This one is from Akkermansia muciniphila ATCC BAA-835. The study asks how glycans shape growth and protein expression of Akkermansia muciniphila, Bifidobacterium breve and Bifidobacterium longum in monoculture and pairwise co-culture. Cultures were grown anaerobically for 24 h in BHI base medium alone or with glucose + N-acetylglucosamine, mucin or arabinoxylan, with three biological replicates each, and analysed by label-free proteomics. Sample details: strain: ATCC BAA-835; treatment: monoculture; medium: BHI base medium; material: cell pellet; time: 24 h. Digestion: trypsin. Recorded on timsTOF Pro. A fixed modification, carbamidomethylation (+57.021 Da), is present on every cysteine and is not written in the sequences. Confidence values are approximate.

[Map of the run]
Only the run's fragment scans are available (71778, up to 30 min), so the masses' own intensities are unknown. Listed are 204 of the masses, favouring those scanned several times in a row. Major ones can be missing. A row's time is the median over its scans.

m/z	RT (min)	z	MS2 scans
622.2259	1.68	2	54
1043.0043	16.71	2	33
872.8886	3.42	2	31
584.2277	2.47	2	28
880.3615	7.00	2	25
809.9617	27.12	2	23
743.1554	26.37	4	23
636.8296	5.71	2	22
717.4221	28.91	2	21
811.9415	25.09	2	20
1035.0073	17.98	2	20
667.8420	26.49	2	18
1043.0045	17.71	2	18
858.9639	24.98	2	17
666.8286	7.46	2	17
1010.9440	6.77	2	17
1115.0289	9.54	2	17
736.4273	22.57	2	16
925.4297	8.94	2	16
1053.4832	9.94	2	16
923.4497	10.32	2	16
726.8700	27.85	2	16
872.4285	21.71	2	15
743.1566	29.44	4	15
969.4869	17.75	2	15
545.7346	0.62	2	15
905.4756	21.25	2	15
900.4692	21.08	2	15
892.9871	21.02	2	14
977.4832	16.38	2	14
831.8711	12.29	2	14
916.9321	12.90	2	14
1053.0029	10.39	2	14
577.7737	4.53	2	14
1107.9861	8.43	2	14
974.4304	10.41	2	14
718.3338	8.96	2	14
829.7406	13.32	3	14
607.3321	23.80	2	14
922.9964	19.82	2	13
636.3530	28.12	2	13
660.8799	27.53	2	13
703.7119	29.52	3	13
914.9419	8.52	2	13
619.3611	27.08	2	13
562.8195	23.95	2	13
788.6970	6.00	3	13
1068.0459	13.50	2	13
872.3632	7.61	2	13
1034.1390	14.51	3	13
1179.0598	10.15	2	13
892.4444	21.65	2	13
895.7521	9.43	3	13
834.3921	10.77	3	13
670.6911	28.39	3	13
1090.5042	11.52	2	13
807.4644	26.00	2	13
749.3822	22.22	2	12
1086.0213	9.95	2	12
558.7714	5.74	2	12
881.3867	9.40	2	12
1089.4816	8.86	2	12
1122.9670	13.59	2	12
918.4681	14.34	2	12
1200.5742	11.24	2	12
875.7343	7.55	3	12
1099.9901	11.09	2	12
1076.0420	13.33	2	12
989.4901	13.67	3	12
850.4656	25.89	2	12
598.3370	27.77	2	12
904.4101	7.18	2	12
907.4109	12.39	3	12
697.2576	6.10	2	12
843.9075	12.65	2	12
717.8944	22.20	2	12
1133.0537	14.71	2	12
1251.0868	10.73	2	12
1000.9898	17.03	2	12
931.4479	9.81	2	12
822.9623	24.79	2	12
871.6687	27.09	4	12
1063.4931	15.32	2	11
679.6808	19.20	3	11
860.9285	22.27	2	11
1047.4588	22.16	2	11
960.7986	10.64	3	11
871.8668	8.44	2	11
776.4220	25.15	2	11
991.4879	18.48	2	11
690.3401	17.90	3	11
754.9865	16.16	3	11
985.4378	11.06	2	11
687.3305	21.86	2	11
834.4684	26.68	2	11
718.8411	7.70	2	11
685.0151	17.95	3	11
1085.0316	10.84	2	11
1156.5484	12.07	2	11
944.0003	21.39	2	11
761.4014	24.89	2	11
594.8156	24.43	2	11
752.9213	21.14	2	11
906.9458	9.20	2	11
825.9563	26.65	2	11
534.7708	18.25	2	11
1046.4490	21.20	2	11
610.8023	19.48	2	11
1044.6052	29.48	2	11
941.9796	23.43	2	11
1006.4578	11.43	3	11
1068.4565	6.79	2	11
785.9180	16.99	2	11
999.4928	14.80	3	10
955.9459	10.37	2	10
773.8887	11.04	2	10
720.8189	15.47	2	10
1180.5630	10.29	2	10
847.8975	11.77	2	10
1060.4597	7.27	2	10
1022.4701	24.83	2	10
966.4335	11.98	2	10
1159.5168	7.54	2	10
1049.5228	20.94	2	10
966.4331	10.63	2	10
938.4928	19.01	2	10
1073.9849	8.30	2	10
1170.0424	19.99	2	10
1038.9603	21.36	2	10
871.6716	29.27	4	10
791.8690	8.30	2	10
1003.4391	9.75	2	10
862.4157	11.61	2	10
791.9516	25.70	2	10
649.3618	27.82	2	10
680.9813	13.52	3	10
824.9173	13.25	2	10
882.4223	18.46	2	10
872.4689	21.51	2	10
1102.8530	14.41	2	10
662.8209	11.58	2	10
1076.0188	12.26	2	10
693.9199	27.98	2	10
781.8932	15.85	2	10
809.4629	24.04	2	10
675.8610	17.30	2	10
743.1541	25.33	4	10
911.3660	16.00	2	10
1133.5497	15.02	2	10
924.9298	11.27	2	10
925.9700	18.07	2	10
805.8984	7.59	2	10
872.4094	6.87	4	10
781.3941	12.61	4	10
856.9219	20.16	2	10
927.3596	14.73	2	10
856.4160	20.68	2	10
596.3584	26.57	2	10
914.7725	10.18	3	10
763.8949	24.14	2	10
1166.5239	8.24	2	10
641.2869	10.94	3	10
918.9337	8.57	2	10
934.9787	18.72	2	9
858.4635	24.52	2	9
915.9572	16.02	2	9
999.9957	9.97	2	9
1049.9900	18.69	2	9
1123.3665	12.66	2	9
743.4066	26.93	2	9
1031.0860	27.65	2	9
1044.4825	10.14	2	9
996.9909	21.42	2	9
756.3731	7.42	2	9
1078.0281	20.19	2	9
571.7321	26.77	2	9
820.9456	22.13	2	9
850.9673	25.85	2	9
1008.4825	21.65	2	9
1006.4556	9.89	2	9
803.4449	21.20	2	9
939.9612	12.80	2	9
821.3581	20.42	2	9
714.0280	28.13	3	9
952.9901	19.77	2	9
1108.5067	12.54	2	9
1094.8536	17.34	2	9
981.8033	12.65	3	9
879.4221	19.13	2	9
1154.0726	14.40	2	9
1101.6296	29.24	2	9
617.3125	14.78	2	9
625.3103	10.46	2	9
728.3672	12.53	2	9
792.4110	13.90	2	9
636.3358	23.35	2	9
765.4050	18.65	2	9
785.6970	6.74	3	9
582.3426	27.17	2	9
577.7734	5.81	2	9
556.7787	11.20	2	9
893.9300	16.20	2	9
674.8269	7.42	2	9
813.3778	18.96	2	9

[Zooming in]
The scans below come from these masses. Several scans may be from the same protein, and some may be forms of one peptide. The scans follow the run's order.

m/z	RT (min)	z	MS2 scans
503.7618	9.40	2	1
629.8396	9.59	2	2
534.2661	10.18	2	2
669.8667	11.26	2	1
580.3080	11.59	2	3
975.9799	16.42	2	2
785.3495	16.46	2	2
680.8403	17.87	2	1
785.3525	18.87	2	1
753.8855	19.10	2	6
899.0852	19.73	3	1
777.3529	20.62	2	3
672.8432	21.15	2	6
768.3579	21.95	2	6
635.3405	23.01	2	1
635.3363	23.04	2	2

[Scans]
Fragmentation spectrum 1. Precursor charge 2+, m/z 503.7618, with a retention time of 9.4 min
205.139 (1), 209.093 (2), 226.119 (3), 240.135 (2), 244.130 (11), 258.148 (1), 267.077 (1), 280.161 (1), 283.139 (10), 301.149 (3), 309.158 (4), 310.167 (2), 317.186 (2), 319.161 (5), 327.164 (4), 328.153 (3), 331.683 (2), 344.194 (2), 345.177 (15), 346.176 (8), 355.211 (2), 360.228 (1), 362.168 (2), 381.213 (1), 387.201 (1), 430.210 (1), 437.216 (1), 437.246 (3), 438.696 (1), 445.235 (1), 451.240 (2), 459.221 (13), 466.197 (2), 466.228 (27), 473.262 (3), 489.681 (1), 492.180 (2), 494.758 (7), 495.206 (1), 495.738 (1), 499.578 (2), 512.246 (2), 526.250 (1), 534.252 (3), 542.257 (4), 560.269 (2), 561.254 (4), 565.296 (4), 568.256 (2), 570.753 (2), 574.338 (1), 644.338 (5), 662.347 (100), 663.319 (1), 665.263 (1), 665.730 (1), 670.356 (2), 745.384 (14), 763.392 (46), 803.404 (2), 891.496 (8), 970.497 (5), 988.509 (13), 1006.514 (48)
Interpreted peaks: 319.161 [y3 +DGK] | 466.228 [y4 +F] | 565.296 [y5 +V] | 662.347 [y6 +P] | 331.683 [y6++] | 763.392 [y7 +T] | 891.496 [y8 +K] | 244.130 [b2 +DK] | 345.177 [b3 +T] | 803.404 [b7] | 301.149 [y3-H2O] | 644.338 [y6-H2O] | 745.384 [y7-H2O] | 437.246 [y8-H2O++] | 226.119 [b2-H2O] | 327.164 [b3-H2O] | 328.153 [b3-NH3] | 670.356 [b6-H2O] | 317.186 [a3] | 494.758 [prec-H2O++] | 1006.514 [prec] | 344.194 [int PVF] | 459.221 [int PVFD]
Leading candidate: DKTPVFDGK
Posterior probability: 99%
Alternatives: nothing close

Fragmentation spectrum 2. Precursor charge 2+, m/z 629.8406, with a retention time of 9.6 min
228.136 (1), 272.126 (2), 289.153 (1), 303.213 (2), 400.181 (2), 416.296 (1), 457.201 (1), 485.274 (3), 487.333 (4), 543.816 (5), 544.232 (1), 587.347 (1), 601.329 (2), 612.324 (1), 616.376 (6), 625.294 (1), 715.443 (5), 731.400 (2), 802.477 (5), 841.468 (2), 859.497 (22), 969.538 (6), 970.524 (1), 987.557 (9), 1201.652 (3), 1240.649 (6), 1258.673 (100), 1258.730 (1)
Interpreted peaks: 303.213 [y2 +RK] | 416.296 [y3 +I] | 487.333 [y4 +A] | 616.376 [y5 +E] | 715.443 [y6 +V] | 802.477 [y7 +S] | 859.497 [y8 +G] | 987.557 [y9 +Q] | 543.816 [y10++ +V] | 1201.652 [y11 +D] | 601.329 [y11++] | 272.126 [b3 +GDV] | 400.181 [b4 +Q] | 457.201 [b5 +G] | 544.232 [b6 +S] | 969.538 [y9-H2O] | 970.524 [y9-NH3] | 485.274 [y9-H2O++] | 625.294 [b7-H2O] | 1258.673 [prec] | 228.136 [int VQ]
Leading candidate: GDVQGSVEAIRK
Posterior probability: 99%
Alternatives: nothing close

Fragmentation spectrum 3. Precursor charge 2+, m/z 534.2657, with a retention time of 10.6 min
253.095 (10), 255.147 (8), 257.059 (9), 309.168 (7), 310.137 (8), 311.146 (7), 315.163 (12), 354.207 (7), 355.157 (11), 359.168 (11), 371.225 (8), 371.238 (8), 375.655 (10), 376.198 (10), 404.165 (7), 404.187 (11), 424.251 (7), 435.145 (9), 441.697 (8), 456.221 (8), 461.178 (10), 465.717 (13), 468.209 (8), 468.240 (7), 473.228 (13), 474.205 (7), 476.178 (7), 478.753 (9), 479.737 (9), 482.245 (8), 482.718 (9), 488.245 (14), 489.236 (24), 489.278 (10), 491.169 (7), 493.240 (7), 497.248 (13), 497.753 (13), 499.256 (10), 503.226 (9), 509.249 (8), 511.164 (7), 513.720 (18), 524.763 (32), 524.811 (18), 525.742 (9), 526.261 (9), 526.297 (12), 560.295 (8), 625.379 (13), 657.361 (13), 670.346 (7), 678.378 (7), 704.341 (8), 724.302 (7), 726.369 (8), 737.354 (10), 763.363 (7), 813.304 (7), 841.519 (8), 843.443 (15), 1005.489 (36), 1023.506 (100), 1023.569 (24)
Interpreted peaks: -
Leading candidate: unidentified

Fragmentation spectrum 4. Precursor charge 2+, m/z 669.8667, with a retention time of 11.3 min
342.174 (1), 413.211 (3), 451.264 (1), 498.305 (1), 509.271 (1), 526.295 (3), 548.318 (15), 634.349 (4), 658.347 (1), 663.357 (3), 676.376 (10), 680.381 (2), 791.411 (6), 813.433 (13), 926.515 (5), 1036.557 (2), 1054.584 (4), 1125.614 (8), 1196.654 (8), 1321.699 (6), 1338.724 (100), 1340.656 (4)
Interpreted peaks: 451.264 [y3 +LYR] | 548.318 [y4 +P] | 676.376 [y5 +Q] | 813.433 [y6 +H] | 926.515 [y7 +L] | 1054.584 [y8 +Q] | 1125.614 [y9 +A] | 1196.654 [y10 +A] | 634.349 [y11++ +A] | 413.211 [b5] | 526.295 [b6 +L] | 663.357 [b7 +H] | 791.411 [b8 +Q] | 509.271 [b6-NH3] | 498.305 [a6] | 1338.724 [prec] | 342.174 [int AAAQ]
Leading candidate: AAAAQLHQPLYR
Posterior probability: 99%
Alternatives: nothing close

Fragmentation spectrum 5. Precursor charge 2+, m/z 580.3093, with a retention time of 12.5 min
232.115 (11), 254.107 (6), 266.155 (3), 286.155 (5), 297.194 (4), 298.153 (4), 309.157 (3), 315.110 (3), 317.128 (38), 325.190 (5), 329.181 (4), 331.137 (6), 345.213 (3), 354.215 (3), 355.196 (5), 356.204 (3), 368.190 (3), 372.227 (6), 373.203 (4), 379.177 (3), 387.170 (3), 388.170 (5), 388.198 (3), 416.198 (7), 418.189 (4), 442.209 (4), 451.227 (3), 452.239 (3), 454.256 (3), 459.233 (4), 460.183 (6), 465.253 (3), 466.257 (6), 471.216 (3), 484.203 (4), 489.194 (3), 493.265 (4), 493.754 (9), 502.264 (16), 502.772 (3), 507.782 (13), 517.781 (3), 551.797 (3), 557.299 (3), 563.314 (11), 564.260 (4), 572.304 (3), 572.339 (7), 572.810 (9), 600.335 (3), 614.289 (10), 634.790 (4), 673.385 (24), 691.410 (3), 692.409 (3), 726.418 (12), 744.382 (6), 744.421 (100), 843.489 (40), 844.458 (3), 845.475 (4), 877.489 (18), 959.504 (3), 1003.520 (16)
Interpreted peaks: 372.227 [y3 +QPK] | 572.339 [y5 +SI] | 673.385 [y6 +T] | 744.421 [y7 +A] | 843.489 [y8 +V] | 1003.520 [y9 +C] | 502.264 [y9++] | 551.797 [y10++ +V] | 317.128 [b3 +GVC] | 416.198 [b4 +V] | 354.215 [y3-H2O] | 355.196 [y3-NH3] | 726.418 [y7-H2O] | 493.265 [y9-H2O++] | 493.754 [y9-NH3++] | 388.198 [a4] | 329.181 [int SIQ]
Leading candidate: GVCVATSIQPK
Posterior probability: 99%
Alternatives: nothing close

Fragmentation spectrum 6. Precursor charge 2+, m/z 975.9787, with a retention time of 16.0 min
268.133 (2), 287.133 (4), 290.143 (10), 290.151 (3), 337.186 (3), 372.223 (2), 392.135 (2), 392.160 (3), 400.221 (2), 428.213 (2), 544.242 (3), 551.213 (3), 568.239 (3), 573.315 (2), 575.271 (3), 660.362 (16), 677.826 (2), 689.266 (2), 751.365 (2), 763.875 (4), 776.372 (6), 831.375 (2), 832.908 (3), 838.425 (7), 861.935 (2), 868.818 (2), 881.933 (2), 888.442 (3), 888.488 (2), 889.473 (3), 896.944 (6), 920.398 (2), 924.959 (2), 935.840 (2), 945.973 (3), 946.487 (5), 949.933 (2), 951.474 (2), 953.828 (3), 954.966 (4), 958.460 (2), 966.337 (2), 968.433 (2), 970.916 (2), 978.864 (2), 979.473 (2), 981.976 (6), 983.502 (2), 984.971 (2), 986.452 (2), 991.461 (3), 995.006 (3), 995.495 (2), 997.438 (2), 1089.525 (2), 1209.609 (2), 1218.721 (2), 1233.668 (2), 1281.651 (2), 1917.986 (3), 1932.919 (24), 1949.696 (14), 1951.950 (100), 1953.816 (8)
Interpreted peaks: 290.143 [y2 +DR] | 660.362 [y6] | 888.488 [y8 +LD] | 776.372 [y14++] | 832.908 [y15++ +L] | 896.944 [y16++ +Q] | 287.133 [b3 +ASQ] | 400.221 [b4 +L] | 888.442 [y16-NH3++] | 372.223 [a4]
Leading candidate: ASQLSNNNYALDGTVIDR
Posterior probability: 65%
Alternatives: none of these (35%)

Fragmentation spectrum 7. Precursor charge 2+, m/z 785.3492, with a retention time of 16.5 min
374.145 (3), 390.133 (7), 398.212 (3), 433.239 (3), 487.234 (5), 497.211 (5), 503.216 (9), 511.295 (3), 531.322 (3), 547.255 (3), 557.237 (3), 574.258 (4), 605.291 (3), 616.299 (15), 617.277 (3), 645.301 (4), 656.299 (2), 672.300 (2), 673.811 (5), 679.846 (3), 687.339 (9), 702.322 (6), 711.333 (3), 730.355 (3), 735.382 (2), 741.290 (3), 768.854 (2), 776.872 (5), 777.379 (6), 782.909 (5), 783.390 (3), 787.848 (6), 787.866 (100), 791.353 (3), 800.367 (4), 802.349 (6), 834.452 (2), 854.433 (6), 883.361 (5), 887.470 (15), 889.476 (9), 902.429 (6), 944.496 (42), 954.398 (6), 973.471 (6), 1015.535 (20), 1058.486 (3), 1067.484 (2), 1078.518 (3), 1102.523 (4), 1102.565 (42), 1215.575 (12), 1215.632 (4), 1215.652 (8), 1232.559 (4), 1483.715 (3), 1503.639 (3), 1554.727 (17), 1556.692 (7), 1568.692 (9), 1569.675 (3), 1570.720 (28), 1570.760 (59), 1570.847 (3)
Interpreted peaks: 433.239 [y4] | 605.291 [y6 +GD] | 883.361 [y8 +MM(+15.99)] | 954.398 [y9 +A] | 1067.484 [y10 +L] | 390.133 [b3 +MEE] | 503.216 [b4 +L] | 616.299 [b5 +L] | 687.339 [b6 +A] | 800.367 [b7-H2O]
Leading candidate: MEELLAMM(+15.99)GDGTQK
Posterior probability: 70%
Alternatives: MEELLAM(+15.99)MGDGTQK (15%)

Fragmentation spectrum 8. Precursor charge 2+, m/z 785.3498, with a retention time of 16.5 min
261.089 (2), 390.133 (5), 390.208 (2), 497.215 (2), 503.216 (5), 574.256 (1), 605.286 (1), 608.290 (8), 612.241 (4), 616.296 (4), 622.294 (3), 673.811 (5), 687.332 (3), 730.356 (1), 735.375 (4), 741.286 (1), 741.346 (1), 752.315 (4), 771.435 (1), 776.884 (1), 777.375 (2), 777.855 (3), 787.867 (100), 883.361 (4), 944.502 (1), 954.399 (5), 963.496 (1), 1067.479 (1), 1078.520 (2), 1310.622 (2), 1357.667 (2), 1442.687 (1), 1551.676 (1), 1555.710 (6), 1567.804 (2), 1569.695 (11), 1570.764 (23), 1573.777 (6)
Interpreted peaks: 605.286 [y6] | 752.315 [y7 +M(+15.99)] | 883.361 [y8 +M] | 954.399 [y9 +A] | 1067.479 [y10 +L] | 261.089 [b2 +ME] | 390.133 [b3 +E] | 503.216 [b4 +L] | 616.296 [b5 +L] | 687.332 [b6 +A] | 1569.695 [prec]
Leading candidate: MEELLAMM(+15.99)GDGTQK
Posterior probability: 85%
Alternatives: MEELLAM(+15.99)MGDGTQK (5%)

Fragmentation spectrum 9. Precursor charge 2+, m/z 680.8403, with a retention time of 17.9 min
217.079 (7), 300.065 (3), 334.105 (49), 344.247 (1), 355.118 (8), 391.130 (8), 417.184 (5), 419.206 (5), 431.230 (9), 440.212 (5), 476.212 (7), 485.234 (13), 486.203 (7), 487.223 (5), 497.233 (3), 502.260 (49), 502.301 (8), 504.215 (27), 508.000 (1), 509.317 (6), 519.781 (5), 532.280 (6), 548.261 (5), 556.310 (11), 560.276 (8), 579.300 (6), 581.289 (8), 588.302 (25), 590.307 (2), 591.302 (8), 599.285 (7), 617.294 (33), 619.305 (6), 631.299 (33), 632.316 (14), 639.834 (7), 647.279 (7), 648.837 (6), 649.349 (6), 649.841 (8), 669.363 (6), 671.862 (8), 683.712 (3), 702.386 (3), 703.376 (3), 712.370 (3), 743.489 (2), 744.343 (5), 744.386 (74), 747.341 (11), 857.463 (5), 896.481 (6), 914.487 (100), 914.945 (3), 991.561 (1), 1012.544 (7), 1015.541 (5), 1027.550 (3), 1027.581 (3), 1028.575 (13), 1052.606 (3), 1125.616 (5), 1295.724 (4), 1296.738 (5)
Interpreted peaks: 502.260 [y4] | 631.299 [y5 +E] | 744.386 [y6 +L] | 857.463 [y7 +L] | 914.487 [y8 +G] | 1027.581 [y9 +L] | 334.105 [b3 +DAM(+15.99)] | 504.215 [b5 +LG] | 617.294 [b6 +L] | 485.234 [y4-NH3] | 896.481 [y8-H2O] | 579.300 [y10-NH3++] | 440.212 [b5-CH4SO] | 486.203 [b5-H2O] | 599.285 [b6-H2O] | 712.370 [b7-H2O] | 476.212 [a5] | 648.837 [prec-CH4SO++] | 431.230 [int M(+15.99)LGL]
Leading candidate: DAM(+15.99)LGLLEPETR
Posterior probability: 99%
Alternatives: nothing close

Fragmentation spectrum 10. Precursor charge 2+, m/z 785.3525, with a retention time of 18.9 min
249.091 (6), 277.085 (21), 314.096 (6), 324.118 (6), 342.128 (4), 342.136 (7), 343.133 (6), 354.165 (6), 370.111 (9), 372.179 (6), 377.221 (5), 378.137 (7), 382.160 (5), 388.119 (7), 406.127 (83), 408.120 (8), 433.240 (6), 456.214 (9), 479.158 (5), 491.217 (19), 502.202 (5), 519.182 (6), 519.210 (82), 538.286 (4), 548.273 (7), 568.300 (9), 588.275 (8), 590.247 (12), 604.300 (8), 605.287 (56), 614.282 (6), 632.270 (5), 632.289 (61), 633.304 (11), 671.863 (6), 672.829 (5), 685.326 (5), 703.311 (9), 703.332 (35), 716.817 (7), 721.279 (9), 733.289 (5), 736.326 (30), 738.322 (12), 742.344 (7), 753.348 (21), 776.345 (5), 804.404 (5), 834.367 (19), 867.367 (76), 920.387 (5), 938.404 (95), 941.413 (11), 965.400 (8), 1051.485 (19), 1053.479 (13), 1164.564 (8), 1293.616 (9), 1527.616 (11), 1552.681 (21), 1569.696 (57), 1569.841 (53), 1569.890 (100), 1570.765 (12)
Interpreted peaks: 433.240 [y4] | 548.273 [y5 +D] | 605.287 [y6 +G] | 736.326 [y7 +M] | 867.367 [y8 +M] | 938.404 [y9 +A] | 1051.485 [y10 +L] | 1164.564 [y11 +L] | 1293.616 [y12 +E] | 277.085 [b2 +M(+15.99)E] | 406.127 [b3 +E] | 519.210 [b4 +L] | 632.289 [b5 +L] | 703.332 [b6 +A] | 834.367 [b7 +M] | 965.400 [b8 +M] | 920.387 [y9-H2O] | 703.311 [y13-NH3++] | 342.128 [b3-CH4SO] | 388.119 [b3-H2O] | 568.300 [b5-CH4SO] | 614.282 [b5-H2O] | 685.326 [b6-H2O] | 249.091 [a2] | 378.137 [a3] | 491.217 [a4] | 604.300 [a5] | 753.348 [prec-CH4SO++] | 776.345 [prec-H2O++] | 1569.696 [prec]
Leading candidate: M(+15.99)EELLAMMGDGTQK
Posterior probability: 99%
Alternatives: nothing close

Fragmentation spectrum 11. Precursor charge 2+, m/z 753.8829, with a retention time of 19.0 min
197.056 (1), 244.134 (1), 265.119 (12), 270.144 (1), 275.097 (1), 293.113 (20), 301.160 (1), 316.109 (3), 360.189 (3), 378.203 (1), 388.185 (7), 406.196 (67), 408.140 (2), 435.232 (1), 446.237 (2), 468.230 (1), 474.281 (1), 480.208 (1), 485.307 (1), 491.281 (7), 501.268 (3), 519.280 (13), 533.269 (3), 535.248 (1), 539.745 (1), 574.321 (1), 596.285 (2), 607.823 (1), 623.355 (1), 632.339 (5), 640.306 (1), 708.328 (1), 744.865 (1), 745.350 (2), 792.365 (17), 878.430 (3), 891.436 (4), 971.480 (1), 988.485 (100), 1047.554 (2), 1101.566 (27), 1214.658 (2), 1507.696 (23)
Interpreted peaks: 446.237 [y4] | 533.269 [y5 +S] | 632.339 [y6 +V] | 792.365 [y7 +C] | 891.436 [y8 +V] | 988.485 [y9 +P] | 1101.566 [y10 +I] | 1214.658 [y11 +I] | 607.823 [y11++] | 293.113 [b2 +EY] | 406.196 [b3 +I] | 519.280 [b4 +I] | 388.185 [b3-H2O] | 501.268 [b4-H2O] | 265.119 [a2] | 378.203 [a3]
Leading candidate: EYIIPVCVSAEAR
Posterior probability: 99%
Alternatives: nothing close

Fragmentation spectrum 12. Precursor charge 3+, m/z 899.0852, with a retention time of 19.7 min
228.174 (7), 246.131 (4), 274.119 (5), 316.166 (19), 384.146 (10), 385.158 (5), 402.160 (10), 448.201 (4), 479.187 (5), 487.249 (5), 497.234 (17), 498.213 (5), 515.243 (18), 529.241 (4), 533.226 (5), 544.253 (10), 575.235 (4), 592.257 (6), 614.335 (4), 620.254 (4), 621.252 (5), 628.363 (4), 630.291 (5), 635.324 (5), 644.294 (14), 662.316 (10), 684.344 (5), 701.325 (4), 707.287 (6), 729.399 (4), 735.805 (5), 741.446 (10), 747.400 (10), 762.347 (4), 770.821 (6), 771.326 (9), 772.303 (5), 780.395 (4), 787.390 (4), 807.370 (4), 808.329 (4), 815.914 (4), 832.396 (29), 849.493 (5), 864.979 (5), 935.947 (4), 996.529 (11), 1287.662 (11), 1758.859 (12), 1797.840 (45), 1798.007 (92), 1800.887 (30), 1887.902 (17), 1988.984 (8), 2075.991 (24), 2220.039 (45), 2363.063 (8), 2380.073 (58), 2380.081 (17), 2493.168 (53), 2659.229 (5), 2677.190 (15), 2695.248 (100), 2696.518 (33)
Interpreted peaks: -
Leading candidate: no reliable match

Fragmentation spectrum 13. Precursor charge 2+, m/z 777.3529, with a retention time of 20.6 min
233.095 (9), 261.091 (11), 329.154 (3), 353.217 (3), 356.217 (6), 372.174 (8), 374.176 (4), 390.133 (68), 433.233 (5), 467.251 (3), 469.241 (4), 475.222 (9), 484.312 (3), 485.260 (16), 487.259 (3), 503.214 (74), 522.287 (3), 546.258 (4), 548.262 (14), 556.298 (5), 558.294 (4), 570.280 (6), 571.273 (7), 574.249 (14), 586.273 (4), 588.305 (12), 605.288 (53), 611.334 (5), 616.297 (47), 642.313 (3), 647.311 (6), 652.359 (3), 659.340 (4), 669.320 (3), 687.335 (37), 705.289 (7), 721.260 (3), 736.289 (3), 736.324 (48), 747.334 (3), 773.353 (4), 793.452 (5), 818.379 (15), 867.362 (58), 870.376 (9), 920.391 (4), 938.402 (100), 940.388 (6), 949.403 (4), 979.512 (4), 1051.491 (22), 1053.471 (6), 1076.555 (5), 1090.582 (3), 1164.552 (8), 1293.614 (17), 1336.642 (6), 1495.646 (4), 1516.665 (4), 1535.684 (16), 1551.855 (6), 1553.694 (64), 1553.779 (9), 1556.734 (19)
Compared with scan 8, this peptide measures about 15.99 Da lighter. Recurring here: that scan's b2, b3, b4, b5, b6 and y6. Moved by the same mass: scan 8's y7 to 736.324, y8 to 867.362, y9 to 938.402, y10 to 1051.491.
Interpreted peaks: 433.233 [y4] | 548.262 [y5 +D] | 605.288 [y6 +G] | 736.324 [y7 +M] | 867.362 [y8 +M] | 938.402 [y9 +A] | 1051.491 [y10 +L] | 1293.614 [y12 +EL] | 647.311 [y12++] | 261.091 [b2 +ME] | 390.133 [b3 +E] | 503.214 [b4 +L] | 616.297 [b5 +L] | 687.335 [b6 +A] | 818.379 [b7 +M] | 949.403 [b8 +M] | 920.391 [y9-H2O] | 669.320 [b6-H2O] | 233.095 [a2] | 475.222 [a4] | 588.305 [a5] | 659.340 [a6] | 1553.694 [prec] | 356.217 [int ELL] | 372.174 [int EEL] | 485.260 [int EELL]
Leading candidate: MEELLAMMGDGTQK
Posterior probability: 99%
Alternatives: nothing close

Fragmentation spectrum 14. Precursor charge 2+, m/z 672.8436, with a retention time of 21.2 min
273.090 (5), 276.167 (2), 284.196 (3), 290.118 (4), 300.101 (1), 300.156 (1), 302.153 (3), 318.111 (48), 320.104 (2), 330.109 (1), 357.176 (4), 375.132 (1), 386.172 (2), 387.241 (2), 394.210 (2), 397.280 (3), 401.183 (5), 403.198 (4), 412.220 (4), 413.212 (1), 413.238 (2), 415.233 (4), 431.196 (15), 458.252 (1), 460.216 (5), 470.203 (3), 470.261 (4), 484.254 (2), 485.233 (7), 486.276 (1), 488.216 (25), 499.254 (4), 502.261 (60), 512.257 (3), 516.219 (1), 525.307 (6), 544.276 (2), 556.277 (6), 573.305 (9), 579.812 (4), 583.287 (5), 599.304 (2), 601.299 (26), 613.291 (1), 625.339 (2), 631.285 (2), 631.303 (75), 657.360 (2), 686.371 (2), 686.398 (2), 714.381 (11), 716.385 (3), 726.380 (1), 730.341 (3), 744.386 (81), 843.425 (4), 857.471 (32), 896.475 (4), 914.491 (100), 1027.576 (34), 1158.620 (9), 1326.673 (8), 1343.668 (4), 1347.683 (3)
Against scan 9, the neutral mass is about 15.99 Da lighter. Recurring here: scan 9's y4, y5, y6, y7, y8 and y9. Shifted by that mass: scan 9's b3 to 318.111, b5 to 488.216, b6 to 601.299.
Interpreted peaks: 276.167 [y2 +TR] | 502.261 [y4 +PE] | 631.303 [y5 +E] | 744.386 [y6 +L] | 857.471 [y7 +L] | 914.491 [y8 +G] | 1027.576 [y9 +L] | 1158.620 [y10 +M] | 579.812 [y10++] | 318.111 [b3 +DAM] | 431.196 [b4 +L] | 488.216 [b5 +G] | 601.299 [b6 +L] | 714.381 [b7 +L] | 843.425 [b8 +E] | 484.254 [y4-H2O] | 485.233 [y4-NH3] | 613.291 [y5-H2O] | 726.380 [y6-H2O] | 896.475 [y8-H2O] | 300.101 [b3-H2O] | 470.203 [b5-H2O] | 583.287 [b6-H2O] | 290.118 [a3] | 403.198 [a4] | 573.305 [a6] | 284.196 [int LGL] | 302.153 [int MLG] | 397.280 [int LGLL] | 413.238 [int GLLE]
Leading candidate: DAMLGLLEPETR
Posterior probability: 99%
Alternatives: nothing close

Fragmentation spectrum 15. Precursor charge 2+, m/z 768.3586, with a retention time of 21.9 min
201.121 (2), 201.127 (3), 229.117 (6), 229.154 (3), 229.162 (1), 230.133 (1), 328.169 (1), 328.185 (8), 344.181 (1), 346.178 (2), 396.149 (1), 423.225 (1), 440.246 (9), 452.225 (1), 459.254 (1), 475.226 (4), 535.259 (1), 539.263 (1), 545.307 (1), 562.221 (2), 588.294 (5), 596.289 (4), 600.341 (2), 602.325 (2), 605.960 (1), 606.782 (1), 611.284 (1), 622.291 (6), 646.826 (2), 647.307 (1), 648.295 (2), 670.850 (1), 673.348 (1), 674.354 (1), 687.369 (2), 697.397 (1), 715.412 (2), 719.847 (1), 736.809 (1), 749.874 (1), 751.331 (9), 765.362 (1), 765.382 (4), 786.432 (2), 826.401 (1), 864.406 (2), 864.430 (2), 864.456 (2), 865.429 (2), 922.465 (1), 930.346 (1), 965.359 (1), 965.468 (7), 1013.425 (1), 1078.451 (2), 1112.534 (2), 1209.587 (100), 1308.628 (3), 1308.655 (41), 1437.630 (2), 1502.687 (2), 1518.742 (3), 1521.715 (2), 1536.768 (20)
Interpreted peaks: -
Leading candidate: no reliable match
Seems to contain ions of: VEVPFTLEFQGDR, charge 2, m/z 768.89; its peaks: 229.117 [b2] | 328.185 [b3] | 475.226 [y4] | 622.291 [y5] | 965.468 [y8] | 1112.534 [y9] | 1209.587 [y10] | 1308.655 [y11]

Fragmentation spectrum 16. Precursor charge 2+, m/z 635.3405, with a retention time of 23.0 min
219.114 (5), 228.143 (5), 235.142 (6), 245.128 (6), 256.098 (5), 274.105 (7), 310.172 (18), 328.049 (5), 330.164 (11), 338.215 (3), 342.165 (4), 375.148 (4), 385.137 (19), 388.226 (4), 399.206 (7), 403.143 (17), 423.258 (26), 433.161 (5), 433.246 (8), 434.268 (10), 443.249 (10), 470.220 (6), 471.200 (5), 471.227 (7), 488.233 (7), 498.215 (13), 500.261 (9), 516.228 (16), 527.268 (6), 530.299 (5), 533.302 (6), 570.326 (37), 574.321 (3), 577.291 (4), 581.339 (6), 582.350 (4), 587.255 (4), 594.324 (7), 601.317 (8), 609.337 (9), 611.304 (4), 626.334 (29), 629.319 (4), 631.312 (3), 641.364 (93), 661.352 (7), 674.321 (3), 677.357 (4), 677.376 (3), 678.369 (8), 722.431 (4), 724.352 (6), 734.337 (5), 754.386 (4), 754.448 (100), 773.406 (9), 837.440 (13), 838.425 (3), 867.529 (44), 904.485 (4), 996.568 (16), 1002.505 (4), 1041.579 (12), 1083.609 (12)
Interpreted peaks: 310.172 [y2 +YK] | 423.258 [y3 +L] | 570.326 [y4 +F] | 641.364 [y5 +A] | 754.448 [y6 +I] | 867.529 [y7 +L] | 434.268 [y7++] | 996.568 [y8 +E] | 1083.609 [y9 +S] | 274.105 [b3 +GES] | 403.143 [b4 +E] | 516.228 [b5 +L] | 629.319 [b6 +I] | 533.302 [y9-H2O++] | 385.137 [b4-H2O] | 498.215 [b5-H2O] | 611.304 [b6-H2O] | 375.148 [a4] | 488.233 [a5] | 601.317 [a6] | 626.334 [prec-H2O++] | 219.114 [int AF] | 330.164 [int SEL] | 443.249 [int SELI]
Leading candidate: GESELIAFLYK
Posterior probability: 99%
Alternatives: nothing close

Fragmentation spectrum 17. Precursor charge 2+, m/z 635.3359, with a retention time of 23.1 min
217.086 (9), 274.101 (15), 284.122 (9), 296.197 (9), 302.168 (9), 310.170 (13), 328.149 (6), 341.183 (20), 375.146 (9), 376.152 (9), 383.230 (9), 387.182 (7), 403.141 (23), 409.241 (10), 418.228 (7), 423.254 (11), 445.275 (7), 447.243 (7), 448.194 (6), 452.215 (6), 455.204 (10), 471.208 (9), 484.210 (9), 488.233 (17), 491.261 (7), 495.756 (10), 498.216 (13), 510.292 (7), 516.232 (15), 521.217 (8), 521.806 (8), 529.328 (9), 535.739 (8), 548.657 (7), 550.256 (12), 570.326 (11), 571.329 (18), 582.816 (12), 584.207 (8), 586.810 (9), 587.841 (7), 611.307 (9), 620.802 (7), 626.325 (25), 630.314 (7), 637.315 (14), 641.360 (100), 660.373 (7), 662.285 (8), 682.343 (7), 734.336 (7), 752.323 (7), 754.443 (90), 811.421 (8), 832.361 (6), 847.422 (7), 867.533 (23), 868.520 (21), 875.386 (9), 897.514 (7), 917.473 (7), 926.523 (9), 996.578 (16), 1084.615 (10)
Same precursor as scan 16 and at about the same time. Recurring here: scan 16's b5, y2, y3, y4, y5, y6, y7 and y8.
Interpreted peaks: 310.170 [y2 +YK] | 423.254 [y3 +L] | 570.326 [y4 +F] | 641.360 [y5 +A] | 754.443 [y6 +I] | 867.533 [y7 +L] | 996.578 [y8 +E] | 274.101 [b3 +GES] | 403.141 [b4 +E] | 516.232 [b5 +L] | 847.422 [b8 +IAF] | 498.216 [b5-H2O] | 611.307 [b6-H2O] | 682.343 [b7-H2O] | 375.146 [a4] | 488.233 [a5] | 626.325 [prec-H2O++] | 445.275 [int LIAF]
Leading candidate: GESELIAFLYK
Posterior probability: 99%
Alternatives: nothing close

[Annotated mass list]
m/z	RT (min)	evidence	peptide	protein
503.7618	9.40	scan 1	DKTPVFDGK	infB
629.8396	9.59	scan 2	GDVQGSVEAIRK	infB
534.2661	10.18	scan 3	unassigned	-
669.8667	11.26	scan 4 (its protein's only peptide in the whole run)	AAAAQLHQPLYR	eno (rests on one peptide)
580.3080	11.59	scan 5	GVCVATSIQPK	Uncharacterized protein (B2UQR1)
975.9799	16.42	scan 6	ASQLSNNNYALDGTVIDR (uncertain)	Uncharacterized protein (B2UQR1), if the peptide is right
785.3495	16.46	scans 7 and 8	MEELLAMM(+15.99)GDGTQK (site uncertain)	infB
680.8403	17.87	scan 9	DAM(+15.99)LGLLEPETR	infB
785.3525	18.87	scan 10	M(+15.99)EELLAMMGDGTQK	infB
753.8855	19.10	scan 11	EYIIPVCVSAEAR	Uncharacterized protein (B2UQR1)
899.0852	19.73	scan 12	unassigned	-
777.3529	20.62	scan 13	MEELLAMMGDGTQK	infB
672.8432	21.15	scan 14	DAMLGLLEPETR	infB
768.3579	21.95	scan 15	unassigned	-
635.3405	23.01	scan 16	GESELIAFLYK	Uncharacterized protein (B2UQR1)
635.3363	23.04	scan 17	GESELIAFLYK	Uncharacterized protein (B2UQR1)

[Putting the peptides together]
- Scans 1, 2, 7, 8, 9, 10, 13 and 14: 4 peptides of Translation initiation factor IF-2 (infB, B2UQQ3). These scans cover residues 468-481, 490-501, 575-586 and 627-635 of its 683 residues.
- Scans 5, 11, 16 and 17: 3 peptides of Uncharacterized protein (Amuc_0964, B2UQR1). These scans cover residues 79-89, 95-107 and 133-143 of its 143 residues. Scan 6 may belong here too.